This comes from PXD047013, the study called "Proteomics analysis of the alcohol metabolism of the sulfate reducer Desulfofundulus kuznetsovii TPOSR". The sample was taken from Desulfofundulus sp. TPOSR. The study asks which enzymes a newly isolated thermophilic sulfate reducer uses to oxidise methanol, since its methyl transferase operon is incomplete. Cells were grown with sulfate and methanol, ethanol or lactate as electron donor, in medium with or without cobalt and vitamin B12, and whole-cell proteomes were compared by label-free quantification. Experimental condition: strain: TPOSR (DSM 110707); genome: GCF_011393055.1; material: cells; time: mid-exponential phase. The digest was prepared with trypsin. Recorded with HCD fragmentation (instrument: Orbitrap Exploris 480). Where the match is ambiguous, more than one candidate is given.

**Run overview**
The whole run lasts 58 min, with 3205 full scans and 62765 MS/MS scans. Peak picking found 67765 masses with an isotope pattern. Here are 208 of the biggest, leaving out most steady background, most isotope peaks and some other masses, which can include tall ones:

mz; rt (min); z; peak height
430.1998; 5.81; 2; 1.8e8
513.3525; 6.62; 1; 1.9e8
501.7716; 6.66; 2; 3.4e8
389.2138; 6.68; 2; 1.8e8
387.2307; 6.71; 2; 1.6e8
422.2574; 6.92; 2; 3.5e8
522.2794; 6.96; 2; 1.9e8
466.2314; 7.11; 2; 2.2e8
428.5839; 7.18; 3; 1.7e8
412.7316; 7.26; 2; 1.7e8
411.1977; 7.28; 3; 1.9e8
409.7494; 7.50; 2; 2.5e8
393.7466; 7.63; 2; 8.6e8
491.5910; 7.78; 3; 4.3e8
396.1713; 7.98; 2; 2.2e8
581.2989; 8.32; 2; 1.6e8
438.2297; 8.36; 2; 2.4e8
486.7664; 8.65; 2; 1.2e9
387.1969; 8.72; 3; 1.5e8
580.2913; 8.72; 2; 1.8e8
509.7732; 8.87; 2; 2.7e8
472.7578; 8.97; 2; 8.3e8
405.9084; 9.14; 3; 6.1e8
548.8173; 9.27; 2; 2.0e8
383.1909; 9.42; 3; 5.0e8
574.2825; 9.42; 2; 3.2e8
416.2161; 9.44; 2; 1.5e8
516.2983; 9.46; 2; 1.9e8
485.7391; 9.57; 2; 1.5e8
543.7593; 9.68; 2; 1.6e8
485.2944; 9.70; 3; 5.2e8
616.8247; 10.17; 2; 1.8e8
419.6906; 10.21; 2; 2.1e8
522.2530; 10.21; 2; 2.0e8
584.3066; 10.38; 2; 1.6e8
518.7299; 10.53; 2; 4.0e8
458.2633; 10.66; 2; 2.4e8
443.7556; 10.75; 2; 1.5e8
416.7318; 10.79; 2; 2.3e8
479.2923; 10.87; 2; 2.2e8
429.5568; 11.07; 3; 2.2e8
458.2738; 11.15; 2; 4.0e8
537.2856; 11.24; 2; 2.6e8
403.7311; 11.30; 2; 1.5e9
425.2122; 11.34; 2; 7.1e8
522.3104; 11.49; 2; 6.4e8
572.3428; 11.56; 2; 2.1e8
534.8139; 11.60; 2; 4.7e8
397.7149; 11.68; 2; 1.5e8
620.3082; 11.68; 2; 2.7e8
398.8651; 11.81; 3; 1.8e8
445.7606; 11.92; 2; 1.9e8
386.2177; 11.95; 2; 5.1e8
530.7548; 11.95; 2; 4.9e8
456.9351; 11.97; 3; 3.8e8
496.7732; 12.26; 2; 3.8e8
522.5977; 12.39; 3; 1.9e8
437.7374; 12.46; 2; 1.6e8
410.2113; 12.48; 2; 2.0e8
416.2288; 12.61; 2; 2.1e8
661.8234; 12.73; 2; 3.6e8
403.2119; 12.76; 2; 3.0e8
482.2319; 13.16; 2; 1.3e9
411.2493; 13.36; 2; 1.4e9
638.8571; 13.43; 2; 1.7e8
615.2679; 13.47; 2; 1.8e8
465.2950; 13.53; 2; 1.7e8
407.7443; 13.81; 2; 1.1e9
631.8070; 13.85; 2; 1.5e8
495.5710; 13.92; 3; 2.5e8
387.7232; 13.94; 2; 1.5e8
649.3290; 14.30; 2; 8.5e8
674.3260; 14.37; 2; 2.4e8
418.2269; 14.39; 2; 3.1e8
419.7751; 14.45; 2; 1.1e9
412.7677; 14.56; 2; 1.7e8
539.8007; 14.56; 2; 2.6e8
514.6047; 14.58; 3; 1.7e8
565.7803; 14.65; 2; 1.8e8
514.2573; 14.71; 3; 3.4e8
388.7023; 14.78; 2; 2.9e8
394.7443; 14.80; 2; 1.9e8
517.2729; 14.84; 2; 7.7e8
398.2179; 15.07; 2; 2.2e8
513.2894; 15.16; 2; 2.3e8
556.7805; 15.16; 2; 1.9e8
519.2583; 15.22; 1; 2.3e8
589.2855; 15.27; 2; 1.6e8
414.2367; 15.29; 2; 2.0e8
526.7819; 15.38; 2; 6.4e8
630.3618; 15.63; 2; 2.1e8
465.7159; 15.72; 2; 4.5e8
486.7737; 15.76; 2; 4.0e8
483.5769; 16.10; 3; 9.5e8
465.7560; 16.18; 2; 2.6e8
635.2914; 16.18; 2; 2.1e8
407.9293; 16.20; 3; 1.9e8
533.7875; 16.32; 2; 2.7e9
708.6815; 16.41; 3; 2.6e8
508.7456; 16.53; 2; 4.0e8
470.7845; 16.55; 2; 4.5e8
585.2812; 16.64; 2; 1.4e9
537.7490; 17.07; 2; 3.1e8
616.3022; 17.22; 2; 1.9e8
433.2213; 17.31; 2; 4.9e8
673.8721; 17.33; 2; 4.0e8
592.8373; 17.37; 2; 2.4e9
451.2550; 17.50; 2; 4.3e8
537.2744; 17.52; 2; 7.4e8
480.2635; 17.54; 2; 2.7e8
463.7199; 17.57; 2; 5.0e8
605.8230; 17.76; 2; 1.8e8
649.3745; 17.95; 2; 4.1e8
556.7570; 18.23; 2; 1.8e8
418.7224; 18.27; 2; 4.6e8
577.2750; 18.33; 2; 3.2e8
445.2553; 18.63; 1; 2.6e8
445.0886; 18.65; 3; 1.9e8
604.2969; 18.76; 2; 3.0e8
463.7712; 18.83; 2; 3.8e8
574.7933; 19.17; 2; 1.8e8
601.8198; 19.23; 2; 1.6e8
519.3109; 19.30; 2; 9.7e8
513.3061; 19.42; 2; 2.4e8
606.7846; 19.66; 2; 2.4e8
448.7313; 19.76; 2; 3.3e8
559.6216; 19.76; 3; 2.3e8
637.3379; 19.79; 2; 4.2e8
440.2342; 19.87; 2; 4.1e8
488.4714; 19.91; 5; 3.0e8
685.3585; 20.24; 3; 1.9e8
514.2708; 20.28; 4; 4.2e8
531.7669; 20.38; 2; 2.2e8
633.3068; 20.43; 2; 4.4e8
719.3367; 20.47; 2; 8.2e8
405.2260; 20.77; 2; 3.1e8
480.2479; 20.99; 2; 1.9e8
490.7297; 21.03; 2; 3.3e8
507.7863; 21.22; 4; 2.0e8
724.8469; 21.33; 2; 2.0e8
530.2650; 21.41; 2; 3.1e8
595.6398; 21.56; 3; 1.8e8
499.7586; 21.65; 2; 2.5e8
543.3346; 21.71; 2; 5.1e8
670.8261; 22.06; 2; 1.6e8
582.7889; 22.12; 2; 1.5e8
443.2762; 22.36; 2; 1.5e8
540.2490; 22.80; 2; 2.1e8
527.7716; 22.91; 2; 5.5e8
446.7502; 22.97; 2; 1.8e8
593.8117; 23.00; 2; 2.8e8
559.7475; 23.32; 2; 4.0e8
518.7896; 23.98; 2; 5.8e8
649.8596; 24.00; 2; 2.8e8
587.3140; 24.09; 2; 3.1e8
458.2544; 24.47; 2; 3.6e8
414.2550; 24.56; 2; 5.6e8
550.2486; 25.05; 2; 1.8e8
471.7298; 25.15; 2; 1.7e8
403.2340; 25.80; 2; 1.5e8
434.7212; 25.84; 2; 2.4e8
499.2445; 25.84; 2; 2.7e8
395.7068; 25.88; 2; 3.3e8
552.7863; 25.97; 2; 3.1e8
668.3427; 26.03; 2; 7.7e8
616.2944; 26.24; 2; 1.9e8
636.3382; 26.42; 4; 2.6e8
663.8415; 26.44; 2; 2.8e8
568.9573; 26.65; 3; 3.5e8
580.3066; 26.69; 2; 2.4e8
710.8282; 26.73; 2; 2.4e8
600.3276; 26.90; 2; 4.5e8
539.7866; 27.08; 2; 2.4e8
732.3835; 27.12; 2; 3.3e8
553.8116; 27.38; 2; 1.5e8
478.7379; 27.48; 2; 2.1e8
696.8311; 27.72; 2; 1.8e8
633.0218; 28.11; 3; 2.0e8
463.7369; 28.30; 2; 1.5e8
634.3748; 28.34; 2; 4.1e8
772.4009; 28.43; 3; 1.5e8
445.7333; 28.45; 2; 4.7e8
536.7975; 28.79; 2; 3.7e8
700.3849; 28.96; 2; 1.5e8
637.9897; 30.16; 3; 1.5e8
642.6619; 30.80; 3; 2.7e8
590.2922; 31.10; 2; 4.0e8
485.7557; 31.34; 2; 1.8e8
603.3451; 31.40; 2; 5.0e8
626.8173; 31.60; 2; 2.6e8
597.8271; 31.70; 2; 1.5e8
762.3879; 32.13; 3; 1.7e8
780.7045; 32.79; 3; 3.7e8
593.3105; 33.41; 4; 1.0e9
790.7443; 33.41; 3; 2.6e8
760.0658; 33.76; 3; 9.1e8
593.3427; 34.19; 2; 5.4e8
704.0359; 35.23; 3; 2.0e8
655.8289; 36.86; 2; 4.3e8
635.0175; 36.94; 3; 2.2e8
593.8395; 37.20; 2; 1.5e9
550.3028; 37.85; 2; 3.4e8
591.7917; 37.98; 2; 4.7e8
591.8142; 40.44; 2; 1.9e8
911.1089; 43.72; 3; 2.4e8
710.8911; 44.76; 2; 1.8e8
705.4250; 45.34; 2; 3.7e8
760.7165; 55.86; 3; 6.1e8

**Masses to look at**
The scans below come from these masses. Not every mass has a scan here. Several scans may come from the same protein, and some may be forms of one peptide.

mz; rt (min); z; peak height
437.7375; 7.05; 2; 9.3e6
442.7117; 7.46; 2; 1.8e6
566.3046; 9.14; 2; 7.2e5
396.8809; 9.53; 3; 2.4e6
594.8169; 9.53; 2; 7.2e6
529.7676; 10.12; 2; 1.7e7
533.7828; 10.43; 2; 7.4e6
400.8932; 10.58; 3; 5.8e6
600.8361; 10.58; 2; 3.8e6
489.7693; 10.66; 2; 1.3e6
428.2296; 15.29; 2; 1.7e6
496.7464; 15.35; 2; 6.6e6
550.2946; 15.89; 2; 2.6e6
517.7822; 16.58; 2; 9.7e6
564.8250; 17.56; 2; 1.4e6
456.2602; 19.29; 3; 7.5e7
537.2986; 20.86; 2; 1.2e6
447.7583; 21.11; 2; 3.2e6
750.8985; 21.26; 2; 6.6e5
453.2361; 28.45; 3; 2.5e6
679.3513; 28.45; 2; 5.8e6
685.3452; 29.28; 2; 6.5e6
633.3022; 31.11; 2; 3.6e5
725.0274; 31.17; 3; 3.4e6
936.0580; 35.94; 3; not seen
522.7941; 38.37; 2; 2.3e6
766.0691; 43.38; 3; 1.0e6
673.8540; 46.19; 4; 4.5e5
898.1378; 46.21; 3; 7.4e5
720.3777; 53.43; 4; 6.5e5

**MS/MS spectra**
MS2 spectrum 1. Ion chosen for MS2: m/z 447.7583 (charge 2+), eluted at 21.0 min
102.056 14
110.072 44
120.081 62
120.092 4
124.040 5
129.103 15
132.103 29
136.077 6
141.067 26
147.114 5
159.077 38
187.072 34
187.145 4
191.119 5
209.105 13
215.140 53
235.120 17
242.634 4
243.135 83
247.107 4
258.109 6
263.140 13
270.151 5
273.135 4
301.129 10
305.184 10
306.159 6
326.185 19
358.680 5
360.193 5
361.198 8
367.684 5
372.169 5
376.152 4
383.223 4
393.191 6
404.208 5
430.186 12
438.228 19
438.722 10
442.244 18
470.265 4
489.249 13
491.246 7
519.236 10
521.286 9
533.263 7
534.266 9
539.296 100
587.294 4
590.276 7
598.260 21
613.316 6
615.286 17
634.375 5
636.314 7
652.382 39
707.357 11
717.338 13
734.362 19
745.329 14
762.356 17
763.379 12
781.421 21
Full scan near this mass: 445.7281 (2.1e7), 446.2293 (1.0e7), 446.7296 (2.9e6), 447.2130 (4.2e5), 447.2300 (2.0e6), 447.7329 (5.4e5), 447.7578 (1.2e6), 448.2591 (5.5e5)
Best hit: LEIPHASK (very high)
Assignments:
ion	m/z
y1	147.114
y3	305.184
y4	442.244
y5	539.296
y5 2+	270.151
y6	652.382
y7	781.421
b2	243.135
y1-H2O	129.103
y5-H2O	521.286
y6-H2O	634.375
a2	215.140
int PHA	306.159
int PHAS	393.191
E immonium	102.056
H immonium	110.072

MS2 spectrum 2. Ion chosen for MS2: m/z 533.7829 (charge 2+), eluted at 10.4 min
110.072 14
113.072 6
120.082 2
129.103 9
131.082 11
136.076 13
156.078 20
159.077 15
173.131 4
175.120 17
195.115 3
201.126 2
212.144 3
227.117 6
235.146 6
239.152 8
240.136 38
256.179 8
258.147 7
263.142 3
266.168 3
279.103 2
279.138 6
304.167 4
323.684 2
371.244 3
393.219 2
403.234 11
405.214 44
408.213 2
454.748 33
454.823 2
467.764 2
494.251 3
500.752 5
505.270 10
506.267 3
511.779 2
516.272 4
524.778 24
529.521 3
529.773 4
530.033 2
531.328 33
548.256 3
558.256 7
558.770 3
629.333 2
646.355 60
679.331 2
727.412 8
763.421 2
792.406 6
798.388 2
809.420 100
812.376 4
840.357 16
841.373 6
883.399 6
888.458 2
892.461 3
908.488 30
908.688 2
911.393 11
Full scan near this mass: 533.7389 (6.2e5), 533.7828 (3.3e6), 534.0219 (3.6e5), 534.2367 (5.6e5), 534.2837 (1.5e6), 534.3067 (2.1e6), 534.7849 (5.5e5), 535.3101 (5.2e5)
Best hit: GTVYDKVER (very high)
Assignments:
ion	m/z
y1	175.120
y3	403.234
y4	531.328
y4 2+	266.168
y5	646.355
y5 2+	323.684
y6	809.420
y6 2+	405.214
y7	908.488
y7 2+	454.748
y8 2+	505.270
b2	159.077
b3	258.147
y5-NH3	629.333
b3-H2O	240.136
a2	131.082
precursor-H2O 2+	524.778
int TV-CO	173.131
int TV	201.126
int VY-CO	235.146
int VY	263.142
int VYDK	506.267
Y immonium	136.076

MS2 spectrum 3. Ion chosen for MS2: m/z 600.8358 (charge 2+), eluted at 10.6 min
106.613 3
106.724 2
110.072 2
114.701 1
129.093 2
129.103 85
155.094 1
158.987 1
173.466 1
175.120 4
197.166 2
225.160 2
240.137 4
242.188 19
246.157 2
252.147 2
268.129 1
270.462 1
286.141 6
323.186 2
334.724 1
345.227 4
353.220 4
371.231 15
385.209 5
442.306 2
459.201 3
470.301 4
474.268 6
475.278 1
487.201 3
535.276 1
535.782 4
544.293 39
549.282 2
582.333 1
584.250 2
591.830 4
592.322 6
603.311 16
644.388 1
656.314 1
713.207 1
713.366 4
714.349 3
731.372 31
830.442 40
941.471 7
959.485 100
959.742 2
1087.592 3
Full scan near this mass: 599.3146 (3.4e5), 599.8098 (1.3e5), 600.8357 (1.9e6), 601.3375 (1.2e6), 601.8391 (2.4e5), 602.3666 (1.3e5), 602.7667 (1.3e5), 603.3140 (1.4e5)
Best hit: LKEVQEEVAR (very high)
Assignments:
ion	m/z
y1	175.120
y2	246.157
y3	345.227
y4	474.268
y5	603.311
y6	731.372
y7	830.442
y8	959.485
y9	1087.592
y9 2+	544.293
b2	242.188
b3	371.231
b4	470.301
y6-H2O	713.366
y6-NH3	714.349
y8-H2O	941.471
y9-NH3 2+	535.782
b2-NH3	225.160
b3-H2O	353.220
a4	442.306
precursor-H2O 2+	591.830
precursor-NH3 2+	592.322

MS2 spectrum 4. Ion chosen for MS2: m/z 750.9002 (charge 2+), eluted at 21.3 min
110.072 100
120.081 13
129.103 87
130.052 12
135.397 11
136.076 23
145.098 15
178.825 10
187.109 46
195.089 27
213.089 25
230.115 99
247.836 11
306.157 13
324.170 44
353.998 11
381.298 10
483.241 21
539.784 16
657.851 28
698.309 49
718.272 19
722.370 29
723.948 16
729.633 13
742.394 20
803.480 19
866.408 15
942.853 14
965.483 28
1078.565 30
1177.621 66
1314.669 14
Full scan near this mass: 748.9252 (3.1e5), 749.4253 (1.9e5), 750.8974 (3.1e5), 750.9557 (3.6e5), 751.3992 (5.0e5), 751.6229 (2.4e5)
Best hit: HGSTTVDPAVLVHPA (very high)
Assignments:
ion	m/z
y2	187.109
y3	324.170
y8	803.480
b2	195.089
b7	698.309
b9	866.408
b10	965.483
b10 2+	483.241
b11	1078.565
b11 2+	539.784
b12	1177.621
b13 2+	657.851
y3-H2O	306.157
precursor-NH3 2+	742.394
int DP	213.089
H immonium	110.072

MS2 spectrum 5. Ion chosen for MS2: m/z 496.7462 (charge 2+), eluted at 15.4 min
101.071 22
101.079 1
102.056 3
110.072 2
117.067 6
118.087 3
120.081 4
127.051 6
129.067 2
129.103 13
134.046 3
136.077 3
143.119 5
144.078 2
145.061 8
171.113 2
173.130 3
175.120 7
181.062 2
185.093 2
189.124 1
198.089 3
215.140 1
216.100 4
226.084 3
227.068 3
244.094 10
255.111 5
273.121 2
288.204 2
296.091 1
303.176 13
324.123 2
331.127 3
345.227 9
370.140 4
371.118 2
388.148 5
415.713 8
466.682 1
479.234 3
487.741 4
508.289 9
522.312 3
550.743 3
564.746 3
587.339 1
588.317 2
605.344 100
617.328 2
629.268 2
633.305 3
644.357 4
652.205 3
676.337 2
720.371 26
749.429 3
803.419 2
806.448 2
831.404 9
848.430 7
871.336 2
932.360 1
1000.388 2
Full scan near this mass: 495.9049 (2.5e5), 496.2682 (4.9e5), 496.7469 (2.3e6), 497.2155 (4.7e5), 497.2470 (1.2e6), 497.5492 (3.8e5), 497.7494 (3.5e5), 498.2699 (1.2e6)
Best hit: GSQDPYGLR (very high)
Assignments:
ion	m/z
y1	175.120
y2	288.204
y3	345.227
y4	508.289
y5	605.344
y5 2+	303.176
y6	720.371
y7	848.430
b2	145.061
b3	273.121
b4	388.148
y5-NH3	588.317
y7-NH3	831.404
y7-H2O 2+	415.713
b2-H2O	127.051
b3-H2O	255.111
b4-H2O	370.140
b4-NH3	371.118
a2	117.067
precursor-H2O 2+	487.741
int GL-CO	143.119
int GL	171.113
int SQ-H2O	198.089
int SQ	216.100
int QD	244.094
int SQD	331.127
Q immonium	101.071
Y immonium	136.077

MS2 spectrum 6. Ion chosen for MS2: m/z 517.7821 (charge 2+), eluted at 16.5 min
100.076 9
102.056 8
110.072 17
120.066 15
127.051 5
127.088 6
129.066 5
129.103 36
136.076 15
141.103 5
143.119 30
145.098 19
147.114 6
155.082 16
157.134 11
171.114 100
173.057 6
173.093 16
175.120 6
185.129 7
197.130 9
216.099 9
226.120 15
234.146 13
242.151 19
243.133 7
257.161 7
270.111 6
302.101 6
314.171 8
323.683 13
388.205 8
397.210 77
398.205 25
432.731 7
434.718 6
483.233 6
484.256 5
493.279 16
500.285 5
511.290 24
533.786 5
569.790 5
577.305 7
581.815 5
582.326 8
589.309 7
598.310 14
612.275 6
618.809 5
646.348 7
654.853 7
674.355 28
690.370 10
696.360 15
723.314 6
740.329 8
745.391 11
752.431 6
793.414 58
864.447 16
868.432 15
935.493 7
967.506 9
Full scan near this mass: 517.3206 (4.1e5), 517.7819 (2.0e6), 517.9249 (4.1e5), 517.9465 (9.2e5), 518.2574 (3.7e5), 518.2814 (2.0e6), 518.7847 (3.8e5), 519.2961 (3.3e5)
Best hit: VAAPGDKLYT (very high)
Assignments:
ion	m/z
y1	120.066
y6	696.360
y7	793.414
y7 2+	397.210
y8	864.447
y8 2+	432.731
y9	935.493
b2	171.114
b3	242.151
b8	752.431
y1-H2O	102.056
y7-H2O 2+	388.205
a2	143.119
int PG-CO	127.088
int PG	155.082
int GD	173.057
int APG	226.120
int PGD	270.111
int PGDK	398.205
int PGDKL	511.290
int PGDKLY	674.355
Y immonium	136.076

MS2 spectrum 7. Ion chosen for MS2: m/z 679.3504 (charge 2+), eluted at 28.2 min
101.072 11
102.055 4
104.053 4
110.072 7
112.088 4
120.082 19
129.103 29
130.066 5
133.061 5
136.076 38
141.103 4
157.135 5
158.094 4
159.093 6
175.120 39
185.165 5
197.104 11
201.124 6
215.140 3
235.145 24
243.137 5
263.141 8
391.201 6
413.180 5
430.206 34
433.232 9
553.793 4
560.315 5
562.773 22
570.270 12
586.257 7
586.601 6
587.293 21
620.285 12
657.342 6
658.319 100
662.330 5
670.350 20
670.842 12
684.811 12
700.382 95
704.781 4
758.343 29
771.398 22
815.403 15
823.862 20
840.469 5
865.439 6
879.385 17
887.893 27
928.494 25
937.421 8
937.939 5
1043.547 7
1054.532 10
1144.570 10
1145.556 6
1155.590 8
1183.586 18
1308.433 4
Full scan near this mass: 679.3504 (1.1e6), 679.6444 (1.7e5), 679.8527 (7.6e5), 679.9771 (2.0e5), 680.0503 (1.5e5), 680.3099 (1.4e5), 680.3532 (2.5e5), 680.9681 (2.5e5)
Best hit: GRTDIDLPWER (very high)
Assignments:
ion	m/z
y1	175.120
y4	587.293
y5	700.382
y6	815.403
y7	928.494
y9	1144.570
b4	430.206
b6	658.319
b7	771.398
b9	1054.532
b10	1183.586
y1-NH3	158.094
y4-NH3	570.270
b2-NH3	197.104
b4-NH3	413.180
b5-H2O 2+	263.141
a10	1155.590
precursor-H2O 2+	670.350
precursor-NH3 2+	670.842
E immonium	102.055
R-NH3 immonium	112.088
W immonium	159.093

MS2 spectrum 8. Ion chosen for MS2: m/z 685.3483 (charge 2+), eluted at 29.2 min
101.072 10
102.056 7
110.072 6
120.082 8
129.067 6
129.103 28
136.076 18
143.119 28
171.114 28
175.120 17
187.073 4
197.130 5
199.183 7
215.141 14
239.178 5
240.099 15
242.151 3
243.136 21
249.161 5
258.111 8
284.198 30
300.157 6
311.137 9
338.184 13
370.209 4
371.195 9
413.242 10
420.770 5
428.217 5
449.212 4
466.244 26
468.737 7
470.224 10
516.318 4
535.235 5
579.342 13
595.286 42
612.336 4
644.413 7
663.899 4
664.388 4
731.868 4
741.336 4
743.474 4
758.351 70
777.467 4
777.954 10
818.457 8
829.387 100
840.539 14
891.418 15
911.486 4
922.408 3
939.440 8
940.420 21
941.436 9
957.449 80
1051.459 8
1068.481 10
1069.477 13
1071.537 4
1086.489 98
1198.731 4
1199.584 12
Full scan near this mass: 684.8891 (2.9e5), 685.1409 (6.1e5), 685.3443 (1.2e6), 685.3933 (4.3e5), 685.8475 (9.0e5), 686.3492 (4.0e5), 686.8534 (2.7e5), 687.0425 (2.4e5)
Best hit: GLIEQAYEQYR (very high)
Assignments:
ion	m/z
y1	175.120
y2	338.184
y3	466.244
y4	595.286
y5	758.351
y6	829.387
y7	957.449
y8	1086.489
y9	1199.584
b2	171.114
b3	284.198
b4	413.242
b6	612.336
y7-H2O	939.440
y7-NH3	940.420
y7-H2O 2+	470.224
y8-H2O	1068.481
y8-NH3 2+	535.235
a2	143.119
int IE-CO	215.141
int EQ-H2O	240.099
int IE	243.136
int EQ	258.111
int IEQ	371.195
Q immonium	101.072
E immonium	102.056
Y immonium	136.076
y8-H2O isotope	1069.477

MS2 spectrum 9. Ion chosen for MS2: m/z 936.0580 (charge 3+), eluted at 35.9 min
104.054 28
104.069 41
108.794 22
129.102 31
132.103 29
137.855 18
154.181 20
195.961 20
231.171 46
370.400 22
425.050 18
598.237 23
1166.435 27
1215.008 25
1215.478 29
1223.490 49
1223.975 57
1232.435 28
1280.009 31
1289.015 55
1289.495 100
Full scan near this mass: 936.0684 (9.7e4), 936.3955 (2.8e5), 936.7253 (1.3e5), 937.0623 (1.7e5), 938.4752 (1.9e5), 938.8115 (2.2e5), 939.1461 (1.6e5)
Best hit: no peptide assigned

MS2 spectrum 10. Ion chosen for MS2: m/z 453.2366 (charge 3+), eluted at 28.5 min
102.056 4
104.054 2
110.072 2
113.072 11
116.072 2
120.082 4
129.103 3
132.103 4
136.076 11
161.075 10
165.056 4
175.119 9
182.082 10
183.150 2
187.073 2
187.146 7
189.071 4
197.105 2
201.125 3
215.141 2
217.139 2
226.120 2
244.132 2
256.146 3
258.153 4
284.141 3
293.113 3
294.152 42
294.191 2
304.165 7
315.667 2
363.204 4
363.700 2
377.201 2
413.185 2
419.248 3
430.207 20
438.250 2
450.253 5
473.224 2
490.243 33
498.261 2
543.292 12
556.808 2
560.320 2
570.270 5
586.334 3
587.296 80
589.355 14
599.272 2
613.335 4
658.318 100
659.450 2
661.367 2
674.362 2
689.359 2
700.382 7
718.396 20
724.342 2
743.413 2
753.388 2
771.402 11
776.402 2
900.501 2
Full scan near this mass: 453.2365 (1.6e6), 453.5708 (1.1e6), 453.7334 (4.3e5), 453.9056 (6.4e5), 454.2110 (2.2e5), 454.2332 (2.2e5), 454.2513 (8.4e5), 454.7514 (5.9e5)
The same neutral mass as scan 7, in a different charge state and at about the same time. Recurring here: scan 7's b4, b6, b7, y1, y4 and y5.
Best hit: GRTDIDLPWER (very high)
Assignments:
ion	m/z
y1	175.119
y2	304.165
y3	490.243
y4	587.296
y4 2+	294.152
y5	700.382
b4	430.207
b5	543.292
b6	658.318
b7	771.402
y4-NH3	570.270
b2-NH3	197.105
b7-H2O	753.388
b7-H2O 2+	377.201
a7	743.413
int PW-CO	256.146
int PW	284.141
int PWE	413.185
E immonium	102.056

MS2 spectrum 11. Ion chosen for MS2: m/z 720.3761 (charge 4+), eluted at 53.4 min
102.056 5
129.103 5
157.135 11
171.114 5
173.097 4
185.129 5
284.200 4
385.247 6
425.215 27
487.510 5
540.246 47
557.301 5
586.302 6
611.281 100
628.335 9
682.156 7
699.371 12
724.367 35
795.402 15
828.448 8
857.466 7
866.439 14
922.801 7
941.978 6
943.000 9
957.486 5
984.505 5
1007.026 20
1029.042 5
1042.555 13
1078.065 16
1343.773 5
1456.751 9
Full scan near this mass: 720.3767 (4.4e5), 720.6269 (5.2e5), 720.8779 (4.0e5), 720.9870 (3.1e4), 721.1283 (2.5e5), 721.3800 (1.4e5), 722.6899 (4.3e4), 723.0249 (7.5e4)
Best hit: IGIETEGKDDITLAKEVAEAALADYSR (high)
Assignments:
ion	m/z
y3	425.215
y4	540.246
y5	611.281
y6	724.367
y7	795.402
y8	866.439
b2	171.114
b3	284.200
b8	828.448
b11 2+	586.302
b14	1456.751
b16 2+	857.466
b19 2+	1007.026
b20 2+	1042.555
b21 2+	1078.065
int LA-CO	157.135
int LA	185.129
E immonium	102.056

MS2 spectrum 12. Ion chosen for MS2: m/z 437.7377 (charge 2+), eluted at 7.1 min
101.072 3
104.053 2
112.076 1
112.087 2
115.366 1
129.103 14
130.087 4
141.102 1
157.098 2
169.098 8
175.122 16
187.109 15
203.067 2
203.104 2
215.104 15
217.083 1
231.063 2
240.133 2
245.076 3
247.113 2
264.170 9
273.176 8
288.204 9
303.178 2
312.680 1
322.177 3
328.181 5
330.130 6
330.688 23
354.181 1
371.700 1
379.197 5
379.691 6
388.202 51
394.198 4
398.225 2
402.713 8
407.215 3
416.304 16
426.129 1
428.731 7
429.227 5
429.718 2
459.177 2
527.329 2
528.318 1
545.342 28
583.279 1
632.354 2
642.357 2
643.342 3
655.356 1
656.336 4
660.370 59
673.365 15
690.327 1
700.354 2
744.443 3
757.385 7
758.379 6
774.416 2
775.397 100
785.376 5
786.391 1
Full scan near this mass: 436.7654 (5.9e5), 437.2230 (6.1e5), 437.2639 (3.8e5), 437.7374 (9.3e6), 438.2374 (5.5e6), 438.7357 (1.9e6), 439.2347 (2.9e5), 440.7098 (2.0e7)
Best hit: VDDEKIR (very high)
Assignments:
ion	m/z
y1	175.122
y2	288.204
y3	416.304
y4	545.342
y4 2+	273.176
y5	660.370
y5 2+	330.688
y6	775.397
y6 2+	388.202
b2	215.104
b3	330.130
b4	459.177
b6	700.354
y4-H2O	527.329
y4-NH3	528.318
y4-H2O 2+	264.170
y5-H2O	642.357
y5-NH3	643.342
y5-NH3 2+	322.177
y6-H2O	757.385
y6-H2O 2+	379.197
y6-NH3 2+	379.691
a2	187.109
precursor-H2O 2+	428.731
precursor-NH3 2+	429.227
int DD-CO	203.067
int DE-CO	217.083
int DD	231.063
int DE	245.076
R-NH3 immonium	112.087

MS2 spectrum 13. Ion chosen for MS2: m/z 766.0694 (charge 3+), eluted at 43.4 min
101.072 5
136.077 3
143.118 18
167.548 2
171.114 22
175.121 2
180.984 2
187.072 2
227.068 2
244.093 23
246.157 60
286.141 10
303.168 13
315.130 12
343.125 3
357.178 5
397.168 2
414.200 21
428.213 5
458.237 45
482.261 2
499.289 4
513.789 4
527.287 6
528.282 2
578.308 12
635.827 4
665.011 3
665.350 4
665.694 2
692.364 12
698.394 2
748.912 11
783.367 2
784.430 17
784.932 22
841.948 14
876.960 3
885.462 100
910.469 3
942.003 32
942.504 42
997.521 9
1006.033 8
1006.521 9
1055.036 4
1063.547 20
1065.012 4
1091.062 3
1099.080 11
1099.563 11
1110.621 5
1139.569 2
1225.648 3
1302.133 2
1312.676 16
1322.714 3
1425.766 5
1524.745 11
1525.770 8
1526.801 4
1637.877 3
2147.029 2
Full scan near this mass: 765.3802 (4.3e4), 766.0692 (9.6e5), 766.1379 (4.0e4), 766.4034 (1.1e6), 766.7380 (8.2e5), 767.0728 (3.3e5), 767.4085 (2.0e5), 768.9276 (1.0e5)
Best hit: VADQISDAILDEIIARDPDAR (very high)
Assignments:
ion	m/z
y1	175.121
y2	246.157
y4	458.237
y9 2+	513.789
y10 2+	578.308
y11 2+	635.827
y12 2+	692.364
y13 2+	748.912
y14 2+	784.430
y15 2+	841.948
y16 2+	885.462
y17 2+	942.003
y18 2+	1006.033
y19 2+	1063.547
y20 2+	1099.080
b2	171.114
b3	286.141
b4	414.200
b5	527.287
y18-NH3 2+	997.521
y19-NH3 2+	1055.036
b4-NH3	397.168
b8-NH3	783.367
a2	143.118
a5	499.289
int AD	187.072
int DQ	244.093
int ADQ	315.130
int DQI	357.178
Q immonium	101.072
y14 2+ isotope	784.932
y17 2+ isotope	942.504

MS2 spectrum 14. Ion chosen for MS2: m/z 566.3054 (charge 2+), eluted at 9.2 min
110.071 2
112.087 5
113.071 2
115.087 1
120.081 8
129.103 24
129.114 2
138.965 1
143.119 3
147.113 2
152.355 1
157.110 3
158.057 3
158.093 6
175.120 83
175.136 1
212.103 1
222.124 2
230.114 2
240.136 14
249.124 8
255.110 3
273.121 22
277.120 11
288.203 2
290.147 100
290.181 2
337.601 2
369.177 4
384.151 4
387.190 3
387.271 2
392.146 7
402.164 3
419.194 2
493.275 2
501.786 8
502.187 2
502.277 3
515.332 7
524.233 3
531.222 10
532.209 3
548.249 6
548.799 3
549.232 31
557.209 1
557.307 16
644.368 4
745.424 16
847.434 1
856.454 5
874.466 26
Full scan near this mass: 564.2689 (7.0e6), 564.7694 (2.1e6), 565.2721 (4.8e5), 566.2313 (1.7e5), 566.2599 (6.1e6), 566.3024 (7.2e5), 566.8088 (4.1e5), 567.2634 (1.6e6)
Best hit: EKETEQVLR (very high)
Assignments:
ion	m/z
y1	175.120
y2	288.203
y3	387.271
y4	515.332
y5	644.368
y6	745.424
y7	874.466
y8 2+	501.786
b3	387.190
y1-H2O	157.110
y1-NH3	158.093
y7-H2O	856.454
y8-NH3 2+	493.275
b2-H2O	240.136
b3-H2O	369.177
precursor-H2O 2+	557.307
R-NH3 immonium	112.087
R immonium	129.114

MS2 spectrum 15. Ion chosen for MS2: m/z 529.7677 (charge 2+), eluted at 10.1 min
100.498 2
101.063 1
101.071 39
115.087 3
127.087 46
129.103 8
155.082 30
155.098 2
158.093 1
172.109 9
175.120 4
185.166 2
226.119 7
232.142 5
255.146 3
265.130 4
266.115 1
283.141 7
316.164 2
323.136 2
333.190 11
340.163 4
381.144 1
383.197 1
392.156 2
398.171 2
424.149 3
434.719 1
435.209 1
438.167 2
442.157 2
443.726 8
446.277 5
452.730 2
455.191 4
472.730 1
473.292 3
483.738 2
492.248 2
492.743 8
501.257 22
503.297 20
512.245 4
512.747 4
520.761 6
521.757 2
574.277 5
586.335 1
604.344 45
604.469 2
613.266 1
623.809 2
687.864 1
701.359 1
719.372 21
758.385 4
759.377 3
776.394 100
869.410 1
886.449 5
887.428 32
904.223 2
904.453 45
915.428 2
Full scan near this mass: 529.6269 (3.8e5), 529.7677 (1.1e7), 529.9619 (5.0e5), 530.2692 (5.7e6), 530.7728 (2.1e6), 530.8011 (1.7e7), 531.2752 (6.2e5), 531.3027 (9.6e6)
Best hit: GPQGDTGLTGR (very high)
Assignments:
ion	m/z
y1	175.120
y2	232.142
y3	333.190
y4	446.277
y5	503.297
y6	604.344
y7	719.372
y8	776.394
y9	904.453
y9 2+	452.730
y10 2+	501.257
b2	155.082
b3	283.141
b4	340.163
b5	455.191
b7	613.266
y1-NH3	158.093
y3-NH3	316.164
y6-H2O	586.335
y7-H2O	701.359
y8-H2O	758.385
y9-H2O	886.449
y9-NH3	887.428
y9-H2O 2+	443.726
y10-H2O 2+	492.248
y10-NH3 2+	492.743
b3-H2O	265.130
b3-NH3	266.115
b4-NH3	323.136
b5-NH3	438.167
a2	127.087
a3	255.146
precursor-H2O 2+	520.761
int PQ	226.119
int PQGD	398.171
Q immonium	101.071

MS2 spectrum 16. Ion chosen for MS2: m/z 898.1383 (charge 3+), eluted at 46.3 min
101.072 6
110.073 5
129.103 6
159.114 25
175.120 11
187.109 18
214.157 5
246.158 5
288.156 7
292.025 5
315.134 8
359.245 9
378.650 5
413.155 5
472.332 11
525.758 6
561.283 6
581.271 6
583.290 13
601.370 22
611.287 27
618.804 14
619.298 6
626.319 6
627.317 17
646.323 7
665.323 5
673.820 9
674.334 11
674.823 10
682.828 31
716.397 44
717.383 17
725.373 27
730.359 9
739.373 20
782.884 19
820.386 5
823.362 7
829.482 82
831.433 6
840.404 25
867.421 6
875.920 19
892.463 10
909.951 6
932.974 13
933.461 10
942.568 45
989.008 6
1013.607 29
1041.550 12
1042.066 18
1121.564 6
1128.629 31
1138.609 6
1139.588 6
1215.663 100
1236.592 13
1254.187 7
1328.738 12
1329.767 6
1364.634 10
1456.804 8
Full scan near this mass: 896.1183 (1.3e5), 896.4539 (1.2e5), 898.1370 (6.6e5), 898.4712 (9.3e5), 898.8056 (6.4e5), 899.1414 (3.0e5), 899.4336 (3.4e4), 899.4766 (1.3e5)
Best hit: SVTEGHPDKVADQISDAILDEIIAR (very high)
Assignments:
ion	m/z
y1	175.120
y2	246.158
y3	359.245
y4	472.332
y5	601.370
y6	716.397
y7	829.482
y8	942.568
y9	1013.607
y10	1128.629
y11	1215.663
y12	1328.738
y13	1456.804
y19 2+	1041.550
y21 2+	1138.609
b2	187.109
b3	288.156
b6	611.287
b8	823.362
b10 2+	525.758
b11	1121.564
b11 2+	561.283
b12	1236.592
b12 2+	618.804
b13	1364.634
b13 2+	682.828
b14 2+	739.373
b15 2+	782.884
b16 2+	840.404
b17 2+	875.920
b19 2+	989.008
b9-H2O	933.461
b13-H2O 2+	673.820
b14-H2O 2+	730.359
b17-NH3 2+	867.421
a2	159.114
a6	583.290
precursor-NH3 3+	892.463
int ADQ	315.134
int PDKVAD	626.319
Q immonium	101.072
H immonium	110.073

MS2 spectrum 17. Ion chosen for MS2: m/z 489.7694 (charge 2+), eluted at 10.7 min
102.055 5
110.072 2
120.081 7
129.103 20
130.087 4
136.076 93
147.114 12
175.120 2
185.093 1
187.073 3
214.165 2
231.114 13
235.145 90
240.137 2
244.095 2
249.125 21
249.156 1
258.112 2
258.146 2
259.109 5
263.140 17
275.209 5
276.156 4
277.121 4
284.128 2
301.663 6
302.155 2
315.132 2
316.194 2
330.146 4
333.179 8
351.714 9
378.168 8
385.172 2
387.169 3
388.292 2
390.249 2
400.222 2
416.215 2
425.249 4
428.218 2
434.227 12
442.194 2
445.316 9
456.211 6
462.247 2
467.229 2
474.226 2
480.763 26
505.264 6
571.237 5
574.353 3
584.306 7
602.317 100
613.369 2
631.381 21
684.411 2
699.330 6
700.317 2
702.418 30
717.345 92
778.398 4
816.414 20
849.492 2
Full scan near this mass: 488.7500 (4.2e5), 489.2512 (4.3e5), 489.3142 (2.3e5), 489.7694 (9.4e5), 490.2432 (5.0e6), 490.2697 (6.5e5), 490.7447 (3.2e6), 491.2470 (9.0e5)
Best hit: EFAGEGLKK (very high)
Assignments:
ion	m/z
y1	147.114
y2	275.209
y3	388.292
y4	445.316
y6	631.381
y6 2+	316.194
y7	702.418
y7 2+	351.714
y8	849.492
y8 2+	425.249
b2	277.121
y1-H2O	129.103
y1-NH3	130.087
y6-H2O	613.369
y7-H2O	684.411
b2-H2O	259.109
b3-H2O	330.146
b4-H2O	387.169
a1	102.055
a2	249.125
precursor-H2O 2+	480.763
int GEG	244.095
int AGE	258.112
int AGEG	315.132
F immonium	120.081

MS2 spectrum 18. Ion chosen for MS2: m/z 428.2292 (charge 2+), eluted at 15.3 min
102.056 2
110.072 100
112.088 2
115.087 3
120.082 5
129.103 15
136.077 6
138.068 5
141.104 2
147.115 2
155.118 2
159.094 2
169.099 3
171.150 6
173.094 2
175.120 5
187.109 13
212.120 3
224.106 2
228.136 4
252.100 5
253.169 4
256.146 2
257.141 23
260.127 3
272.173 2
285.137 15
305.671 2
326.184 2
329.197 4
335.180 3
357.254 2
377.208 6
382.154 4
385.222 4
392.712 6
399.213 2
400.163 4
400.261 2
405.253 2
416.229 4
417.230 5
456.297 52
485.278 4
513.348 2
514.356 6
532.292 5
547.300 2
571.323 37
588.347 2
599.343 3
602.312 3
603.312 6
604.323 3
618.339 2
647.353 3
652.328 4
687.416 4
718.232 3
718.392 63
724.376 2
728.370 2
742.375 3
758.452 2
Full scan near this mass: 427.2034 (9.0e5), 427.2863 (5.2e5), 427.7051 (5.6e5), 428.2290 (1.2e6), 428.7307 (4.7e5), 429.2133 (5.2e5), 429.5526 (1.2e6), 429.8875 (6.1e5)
Best hit: HFDLRPA (high)
Assignments:
ion	m/z
y2	187.109
y4	456.297
y5	571.323
y6	718.392
b2	285.137
b3	400.163
b5 2+	335.180
y2-H2O	169.099
y3-NH3	326.184
b3-H2O	382.154
b5-NH3	652.328
a2	257.141
int DLR	385.222
int FDLR	532.292
H immonium	110.072
R-NH3 immonium	112.088
F immonium	120.082

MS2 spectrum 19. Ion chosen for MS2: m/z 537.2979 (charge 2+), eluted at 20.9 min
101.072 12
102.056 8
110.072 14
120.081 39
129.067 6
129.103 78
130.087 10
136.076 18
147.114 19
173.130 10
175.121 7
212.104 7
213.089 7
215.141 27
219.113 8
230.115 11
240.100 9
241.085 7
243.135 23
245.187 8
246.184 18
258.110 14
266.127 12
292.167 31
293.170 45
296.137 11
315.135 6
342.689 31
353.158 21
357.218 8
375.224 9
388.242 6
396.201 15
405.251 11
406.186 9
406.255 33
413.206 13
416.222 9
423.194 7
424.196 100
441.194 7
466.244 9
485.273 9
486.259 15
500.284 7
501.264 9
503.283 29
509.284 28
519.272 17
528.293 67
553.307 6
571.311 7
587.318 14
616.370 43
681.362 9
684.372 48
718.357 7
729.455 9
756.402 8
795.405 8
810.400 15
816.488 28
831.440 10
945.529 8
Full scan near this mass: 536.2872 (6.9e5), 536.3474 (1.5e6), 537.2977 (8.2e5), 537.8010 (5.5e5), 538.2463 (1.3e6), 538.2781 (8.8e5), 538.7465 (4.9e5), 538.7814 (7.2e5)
Best hit: QESLIQEVK (very high)
Assignments:
ion	m/z
y1	147.114
y2	246.184
y3	375.224
y4	503.283
y5	616.370
y6	729.455
y7	816.488
y8	945.529
b2	258.110
b5	571.311
y1-H2O	129.103
y1-NH3	130.087
y3-H2O	357.218
y4-H2O	485.273
y4-NH3	486.259
b2-H2O	240.100
b2-NH3	241.085
b6-H2O	681.362
b7-H2O	810.400
a1	101.072
a2	230.115
precursor-H2O 2+	528.293
E immonium	102.056

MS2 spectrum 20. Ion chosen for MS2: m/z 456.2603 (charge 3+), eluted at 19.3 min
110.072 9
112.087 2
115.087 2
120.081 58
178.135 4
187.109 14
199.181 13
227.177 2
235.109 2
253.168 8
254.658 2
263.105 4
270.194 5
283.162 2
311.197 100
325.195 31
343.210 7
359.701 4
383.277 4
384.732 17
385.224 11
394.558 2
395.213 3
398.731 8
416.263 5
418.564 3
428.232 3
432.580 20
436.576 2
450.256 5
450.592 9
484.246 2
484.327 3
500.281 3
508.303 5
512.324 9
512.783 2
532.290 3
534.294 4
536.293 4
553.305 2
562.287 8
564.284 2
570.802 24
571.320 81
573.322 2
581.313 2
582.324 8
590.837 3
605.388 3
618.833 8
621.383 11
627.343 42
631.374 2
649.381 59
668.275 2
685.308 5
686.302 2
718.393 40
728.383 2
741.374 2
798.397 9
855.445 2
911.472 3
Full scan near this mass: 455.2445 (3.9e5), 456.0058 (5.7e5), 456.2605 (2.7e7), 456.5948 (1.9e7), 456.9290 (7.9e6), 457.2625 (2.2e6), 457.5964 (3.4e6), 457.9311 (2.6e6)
Compared with scan 18, the neutral mass is about 511.32 Da heavier. The peaks in common include that scan's y2, y5 and y6. Shifted by that mass, divided by the ion's charge: scan 18's b3 to 911.472 (b7 here), b5 2+ to 590.837 (b9 2+ here).
Best hit: LIREHFDLRPA (very high)
Assignments:
ion	m/z
y2	187.109
y3	343.210
y5	571.320
y6	718.393
y6 2+	359.701
y7	855.445
y7 2+	428.232
y9 2+	570.802
y10 2+	627.343
y10 3+	418.564
b2	227.177
b3	383.277
b4	512.324
b5	649.381
b5 2+	325.195
b6 2+	398.731
b7	911.472
b8 2+	512.783
b9 2+	590.837
y5-H2O	553.305
y8-NH3 2+	484.246
y9-NH3 2+	562.287
y10-NH3 2+	618.833
b5-H2O	631.374
b9-NH3 2+	582.324
a2	199.181
a4	484.327
a5	621.383
precursor-H2O 3+	450.256
precursor-NH3 3+	450.592
int FD-CO	235.109
int FD	263.105
int IR	270.194
int DLR	385.224
int FDLR	532.290
int IREH	536.293
H immonium	110.072
R-NH3 immonium	112.087
F immonium	120.081

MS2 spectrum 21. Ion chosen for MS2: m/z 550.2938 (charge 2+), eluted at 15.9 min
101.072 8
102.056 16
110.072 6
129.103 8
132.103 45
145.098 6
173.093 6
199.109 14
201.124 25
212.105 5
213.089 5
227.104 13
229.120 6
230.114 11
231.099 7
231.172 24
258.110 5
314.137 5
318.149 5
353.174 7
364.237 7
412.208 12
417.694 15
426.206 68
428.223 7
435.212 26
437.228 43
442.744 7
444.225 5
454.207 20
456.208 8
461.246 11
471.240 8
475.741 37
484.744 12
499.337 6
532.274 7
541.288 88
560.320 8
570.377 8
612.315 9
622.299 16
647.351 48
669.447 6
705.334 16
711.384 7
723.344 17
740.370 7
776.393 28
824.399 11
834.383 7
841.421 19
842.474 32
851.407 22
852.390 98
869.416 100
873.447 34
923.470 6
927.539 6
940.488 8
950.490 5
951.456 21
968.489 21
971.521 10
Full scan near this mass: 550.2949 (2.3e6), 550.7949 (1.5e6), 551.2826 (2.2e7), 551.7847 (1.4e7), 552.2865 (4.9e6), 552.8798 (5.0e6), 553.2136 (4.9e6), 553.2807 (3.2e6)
Best hit: QEGRPATEVL (very high)
Assignments:
ion	m/z
y1	132.103
y2	231.172
y8	842.474
y9	971.521
b2	258.110
b7	740.370
b8	869.416
b8 2+	435.212
b9	968.489
b9 2+	484.744
b4-NH3	454.207
b6-NH3	622.299
b7-NH3	723.344
b8-H2O	851.407
b8-NH3	852.390
b8-H2O 2+	426.206
b9-NH3	951.456
b9-H2O 2+	475.741
a1	101.072
a2	230.114
a8	841.421
a9	940.488
precursor-H2O 2+	541.288
int AT-CO	145.098
int AT	173.093
int EV-CO	201.124
int TE-H2O	213.089
int EV	229.120
int TE	231.099
E immonium	102.056

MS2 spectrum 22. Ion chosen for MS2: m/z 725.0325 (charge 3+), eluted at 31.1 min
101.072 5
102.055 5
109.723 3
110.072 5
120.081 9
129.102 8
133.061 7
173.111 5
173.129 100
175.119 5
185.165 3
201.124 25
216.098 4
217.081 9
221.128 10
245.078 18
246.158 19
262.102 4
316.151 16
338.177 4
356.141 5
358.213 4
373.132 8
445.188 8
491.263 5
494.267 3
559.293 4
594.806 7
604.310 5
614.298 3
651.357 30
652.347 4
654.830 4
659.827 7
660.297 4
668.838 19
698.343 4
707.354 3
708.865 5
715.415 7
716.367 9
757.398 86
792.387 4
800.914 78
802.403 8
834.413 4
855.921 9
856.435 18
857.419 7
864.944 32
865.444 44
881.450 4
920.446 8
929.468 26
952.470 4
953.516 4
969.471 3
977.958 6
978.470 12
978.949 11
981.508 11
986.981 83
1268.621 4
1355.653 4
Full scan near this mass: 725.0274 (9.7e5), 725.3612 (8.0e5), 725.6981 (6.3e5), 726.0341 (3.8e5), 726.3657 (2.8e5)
Best hit: SIDEQSPDIAMGVDRALEAR (high)
Assignments:
ion	m/z
y1	175.119
y2	246.158
y6	715.415
y6 2+	358.213
y10 2+	559.293
y11 2+	594.806
y12 2+	651.357
y13 2+	708.865
y14 2+	757.398
y15 2+	800.914
y16 2+	864.944
y17 2+	929.468
y18 2+	986.981
b2	201.124
b3	316.151
b4	445.188
b6	660.297
y15-NH3 2+	792.387
y16-H2O 2+	855.921
y16-NH3 2+	856.435
y17-H2O 2+	920.446
y18-H2O 2+	977.958
y18-NH3 2+	978.470
a2	173.129
int QS	216.098
int DE-CO	217.081
int DE	245.078
Q immonium	101.072
E immonium	102.055
y16 2+ isotope	865.444

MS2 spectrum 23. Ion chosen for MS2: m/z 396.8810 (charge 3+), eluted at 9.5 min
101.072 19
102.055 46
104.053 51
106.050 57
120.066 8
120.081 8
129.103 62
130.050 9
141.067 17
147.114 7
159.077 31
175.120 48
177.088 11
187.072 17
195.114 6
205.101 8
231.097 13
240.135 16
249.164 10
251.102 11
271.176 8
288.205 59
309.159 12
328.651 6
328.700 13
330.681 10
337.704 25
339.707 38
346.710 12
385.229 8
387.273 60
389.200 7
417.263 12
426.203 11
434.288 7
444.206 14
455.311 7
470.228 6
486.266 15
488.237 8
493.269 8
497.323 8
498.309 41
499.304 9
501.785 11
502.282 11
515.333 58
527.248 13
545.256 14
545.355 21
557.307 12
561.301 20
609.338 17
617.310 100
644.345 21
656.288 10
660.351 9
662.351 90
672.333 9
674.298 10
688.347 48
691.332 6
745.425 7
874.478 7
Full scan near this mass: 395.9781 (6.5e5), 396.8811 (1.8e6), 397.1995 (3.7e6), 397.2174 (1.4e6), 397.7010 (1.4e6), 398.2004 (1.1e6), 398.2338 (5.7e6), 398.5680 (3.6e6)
Compared with scan 14, this peptide measures about 57.02 Da heavier. The peaks in common include scan 14's y1, y2, y3, y4, y6 and y8 2+.
Best hit: GEKETEQVLR (very high)
Assignments:
ion	m/z
y1	175.120
y2	288.205
y3	387.273
y4	515.333
y6	745.425
y8 2+	501.785
b2	187.072
b5	545.256
b6	674.298
y2-NH3	271.176
y4-H2O	497.323
y4-NH3	498.309
y8-NH3 2+	493.269
y9-H2O 2+	557.307
b4-H2O	426.203
b5-H2O	527.248
b6-H2O	656.288
b6-H2O 2+	328.651
a2	159.077
int EKET	488.237
Q immonium	101.072
E immonium	102.055
y8 2+ isotope	502.282

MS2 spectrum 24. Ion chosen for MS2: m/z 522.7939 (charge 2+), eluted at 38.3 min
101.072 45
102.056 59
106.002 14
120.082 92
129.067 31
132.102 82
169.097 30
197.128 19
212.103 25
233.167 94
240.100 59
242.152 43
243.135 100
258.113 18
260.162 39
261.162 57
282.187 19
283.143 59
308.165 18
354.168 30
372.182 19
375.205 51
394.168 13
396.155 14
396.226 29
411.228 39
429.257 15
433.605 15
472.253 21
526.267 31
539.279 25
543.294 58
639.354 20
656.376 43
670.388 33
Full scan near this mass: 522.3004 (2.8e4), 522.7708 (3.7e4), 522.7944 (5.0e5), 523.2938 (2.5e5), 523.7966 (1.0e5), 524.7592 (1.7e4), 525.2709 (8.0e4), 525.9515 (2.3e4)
Best hit: FLNPALEQL (very high)
Assignments:
ion	m/z
y1	132.102
y2	260.162
y6	670.388
b2	261.162
b3	375.205
b4	472.253
b5	543.294
b6	656.376
y2-H2O	242.152
y2-NH3	243.135
y3-NH3	372.182
b5-NH3	526.267
b6-NH3	639.354
a2	233.167
int PA	169.097
int NP	212.103
int NPA	283.143
int LNPA	396.226
int PALE	411.228
Q immonium	101.072
E immonium	102.056
F immonium	120.082

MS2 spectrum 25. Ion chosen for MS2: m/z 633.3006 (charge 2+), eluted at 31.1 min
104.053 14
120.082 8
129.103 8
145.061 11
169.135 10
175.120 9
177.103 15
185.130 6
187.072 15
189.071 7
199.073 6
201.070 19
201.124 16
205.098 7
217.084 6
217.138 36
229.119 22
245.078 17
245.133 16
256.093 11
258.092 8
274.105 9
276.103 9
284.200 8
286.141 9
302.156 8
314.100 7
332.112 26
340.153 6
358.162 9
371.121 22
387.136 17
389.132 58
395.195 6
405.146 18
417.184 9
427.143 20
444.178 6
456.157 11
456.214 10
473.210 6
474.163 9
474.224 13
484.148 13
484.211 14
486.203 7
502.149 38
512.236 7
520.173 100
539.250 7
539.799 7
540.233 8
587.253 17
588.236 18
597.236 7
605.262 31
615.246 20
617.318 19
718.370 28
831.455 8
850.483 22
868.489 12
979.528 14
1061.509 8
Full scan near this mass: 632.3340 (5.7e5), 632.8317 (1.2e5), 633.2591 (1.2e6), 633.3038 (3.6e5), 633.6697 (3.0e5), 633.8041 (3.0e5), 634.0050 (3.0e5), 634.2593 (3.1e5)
Best hit: GFDDLTGAWQR (moderate)
Assignments:
ion	m/z
y1	175.120
y5	617.318
y6	718.370
y7	831.455
y9	1061.509
b2	205.098
a2	177.103
F immonium	120.082

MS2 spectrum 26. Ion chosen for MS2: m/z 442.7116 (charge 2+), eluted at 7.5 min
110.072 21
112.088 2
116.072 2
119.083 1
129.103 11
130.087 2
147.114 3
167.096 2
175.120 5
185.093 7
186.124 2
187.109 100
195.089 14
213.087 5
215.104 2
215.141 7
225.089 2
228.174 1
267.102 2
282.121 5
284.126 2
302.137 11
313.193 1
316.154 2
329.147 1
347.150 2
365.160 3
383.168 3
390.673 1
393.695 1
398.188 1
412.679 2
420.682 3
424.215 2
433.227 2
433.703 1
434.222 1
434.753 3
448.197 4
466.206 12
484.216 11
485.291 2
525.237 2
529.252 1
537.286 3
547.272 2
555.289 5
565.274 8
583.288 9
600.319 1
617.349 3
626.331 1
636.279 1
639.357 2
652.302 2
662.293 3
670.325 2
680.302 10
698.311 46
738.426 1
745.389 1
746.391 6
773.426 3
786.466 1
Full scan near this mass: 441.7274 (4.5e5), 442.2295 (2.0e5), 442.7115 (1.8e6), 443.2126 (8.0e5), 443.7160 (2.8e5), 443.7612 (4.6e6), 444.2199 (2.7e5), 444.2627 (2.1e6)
Compared with scan 4, this peptide measures about 616.38 Da lighter. Shared peaks include scan 4's b2, b7 and y2.
Best hit: HGSTTVDPA (very high)
Assignments:
ion	m/z
y2	187.109
y3	302.137
b2	195.089
b3	282.121
b4	383.168
b5	484.216
b6	583.288
b7	698.311
b8 2+	398.188
y3-H2O	284.126
b4-H2O	365.160
b5-H2O	466.206
b6-H2O	565.274
b7-H2O	680.302
a2	167.096
a6	555.289
precursor-H2O 2+	433.703
int DP-CO	185.093
int DP	213.087
int VD	215.104
int TVD	316.154
H immonium	110.072

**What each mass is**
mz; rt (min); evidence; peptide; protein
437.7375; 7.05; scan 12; VDDEKIR; glyS
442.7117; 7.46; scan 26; HGSTTVDPA; glyS
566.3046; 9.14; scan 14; EKETEQVLR; glyS
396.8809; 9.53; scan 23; GEKETEQVLR; glyS
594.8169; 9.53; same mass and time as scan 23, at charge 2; GEKETEQVLR; glyS
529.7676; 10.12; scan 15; GPQGDTGLTGR; metK
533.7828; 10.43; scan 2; GTVYDKVER; glyS
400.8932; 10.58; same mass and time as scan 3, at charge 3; LKEVQEEVAR; glyS
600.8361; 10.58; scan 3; LKEVQEEVAR; glyS
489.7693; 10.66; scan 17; EFAGEGLKK; Carbon monoxide dehydrogenase (A0A1M6DNM0)
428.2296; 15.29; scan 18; HFDLRPA; metK
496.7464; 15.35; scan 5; GSQDPYGLR; glyS
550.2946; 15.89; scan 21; QEGRPATEVL; glyS
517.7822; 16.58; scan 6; VAAPGDKLYT; glyS
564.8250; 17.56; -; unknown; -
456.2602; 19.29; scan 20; LIREHFDLRPA; metK
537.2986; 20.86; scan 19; QESLIQEVK; glyS
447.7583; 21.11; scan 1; LEIPHASK; glyS
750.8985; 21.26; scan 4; HGSTTVDPAVLVHPA; glyS
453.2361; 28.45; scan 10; GRTDIDLPWER; metK
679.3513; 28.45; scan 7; GRTDIDLPWER; metK
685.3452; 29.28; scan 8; GLIEQAYEQYR; glyS
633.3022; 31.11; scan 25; GFDDLTGAWQR (uncertain); glyS, if the peptide is right
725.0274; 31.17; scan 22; SIDEQSPDIAMGVDRALEAR; a variant or close relative of metK
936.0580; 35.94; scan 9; unknown; -
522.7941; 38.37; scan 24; FLNPALEQL; glyS
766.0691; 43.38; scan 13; VADQISDAILDEIIARDPDAR; metK
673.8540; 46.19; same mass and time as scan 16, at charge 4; SVTEGHPDKVADQISDAILDEIIAR; metK
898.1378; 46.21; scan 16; SVTEGHPDKVADQISDAILDEIIAR; metK
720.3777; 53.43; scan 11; IGIETEGKDDITLAKEVAEAALADYSR; Carbon monoxide dehydrogenase (A0A1M6DNM0)

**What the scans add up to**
- Scans 1, 2, 3, 4, 5, 6, 8, 12, 14, 19, 21, 23, 24 and 26: 14 peptides of Glycine--tRNA ligase beta subunit (glyS, A0A1M6A5V4, Desulfofundulus thermosubterraneus). These scans cover residues 19-27, 65-73, 122-131, 197-204, 358-366, 381-390, 475-483, 504-514, 599-613, 621-630, 662-668 and 692-701 of its 701 residues. Scan 25 may belong here too.
- Scans 7, 10, 13, 15, 16, 18, 20 and 22: 7 peptides of S-adenosylmethionine synthase (metK, A0A1M6I210, Desulfofundulus thermosubterraneus) or of its close relatives.
- Scans 11 and 17: 2 peptides of Carbon monoxide dehydrogenase (SAMN02745219_00985, A0A1M6DNM0, Desulfofundulus thermosubterraneus). These scans cover residues 150-176 and 515-523 of its 671 residues.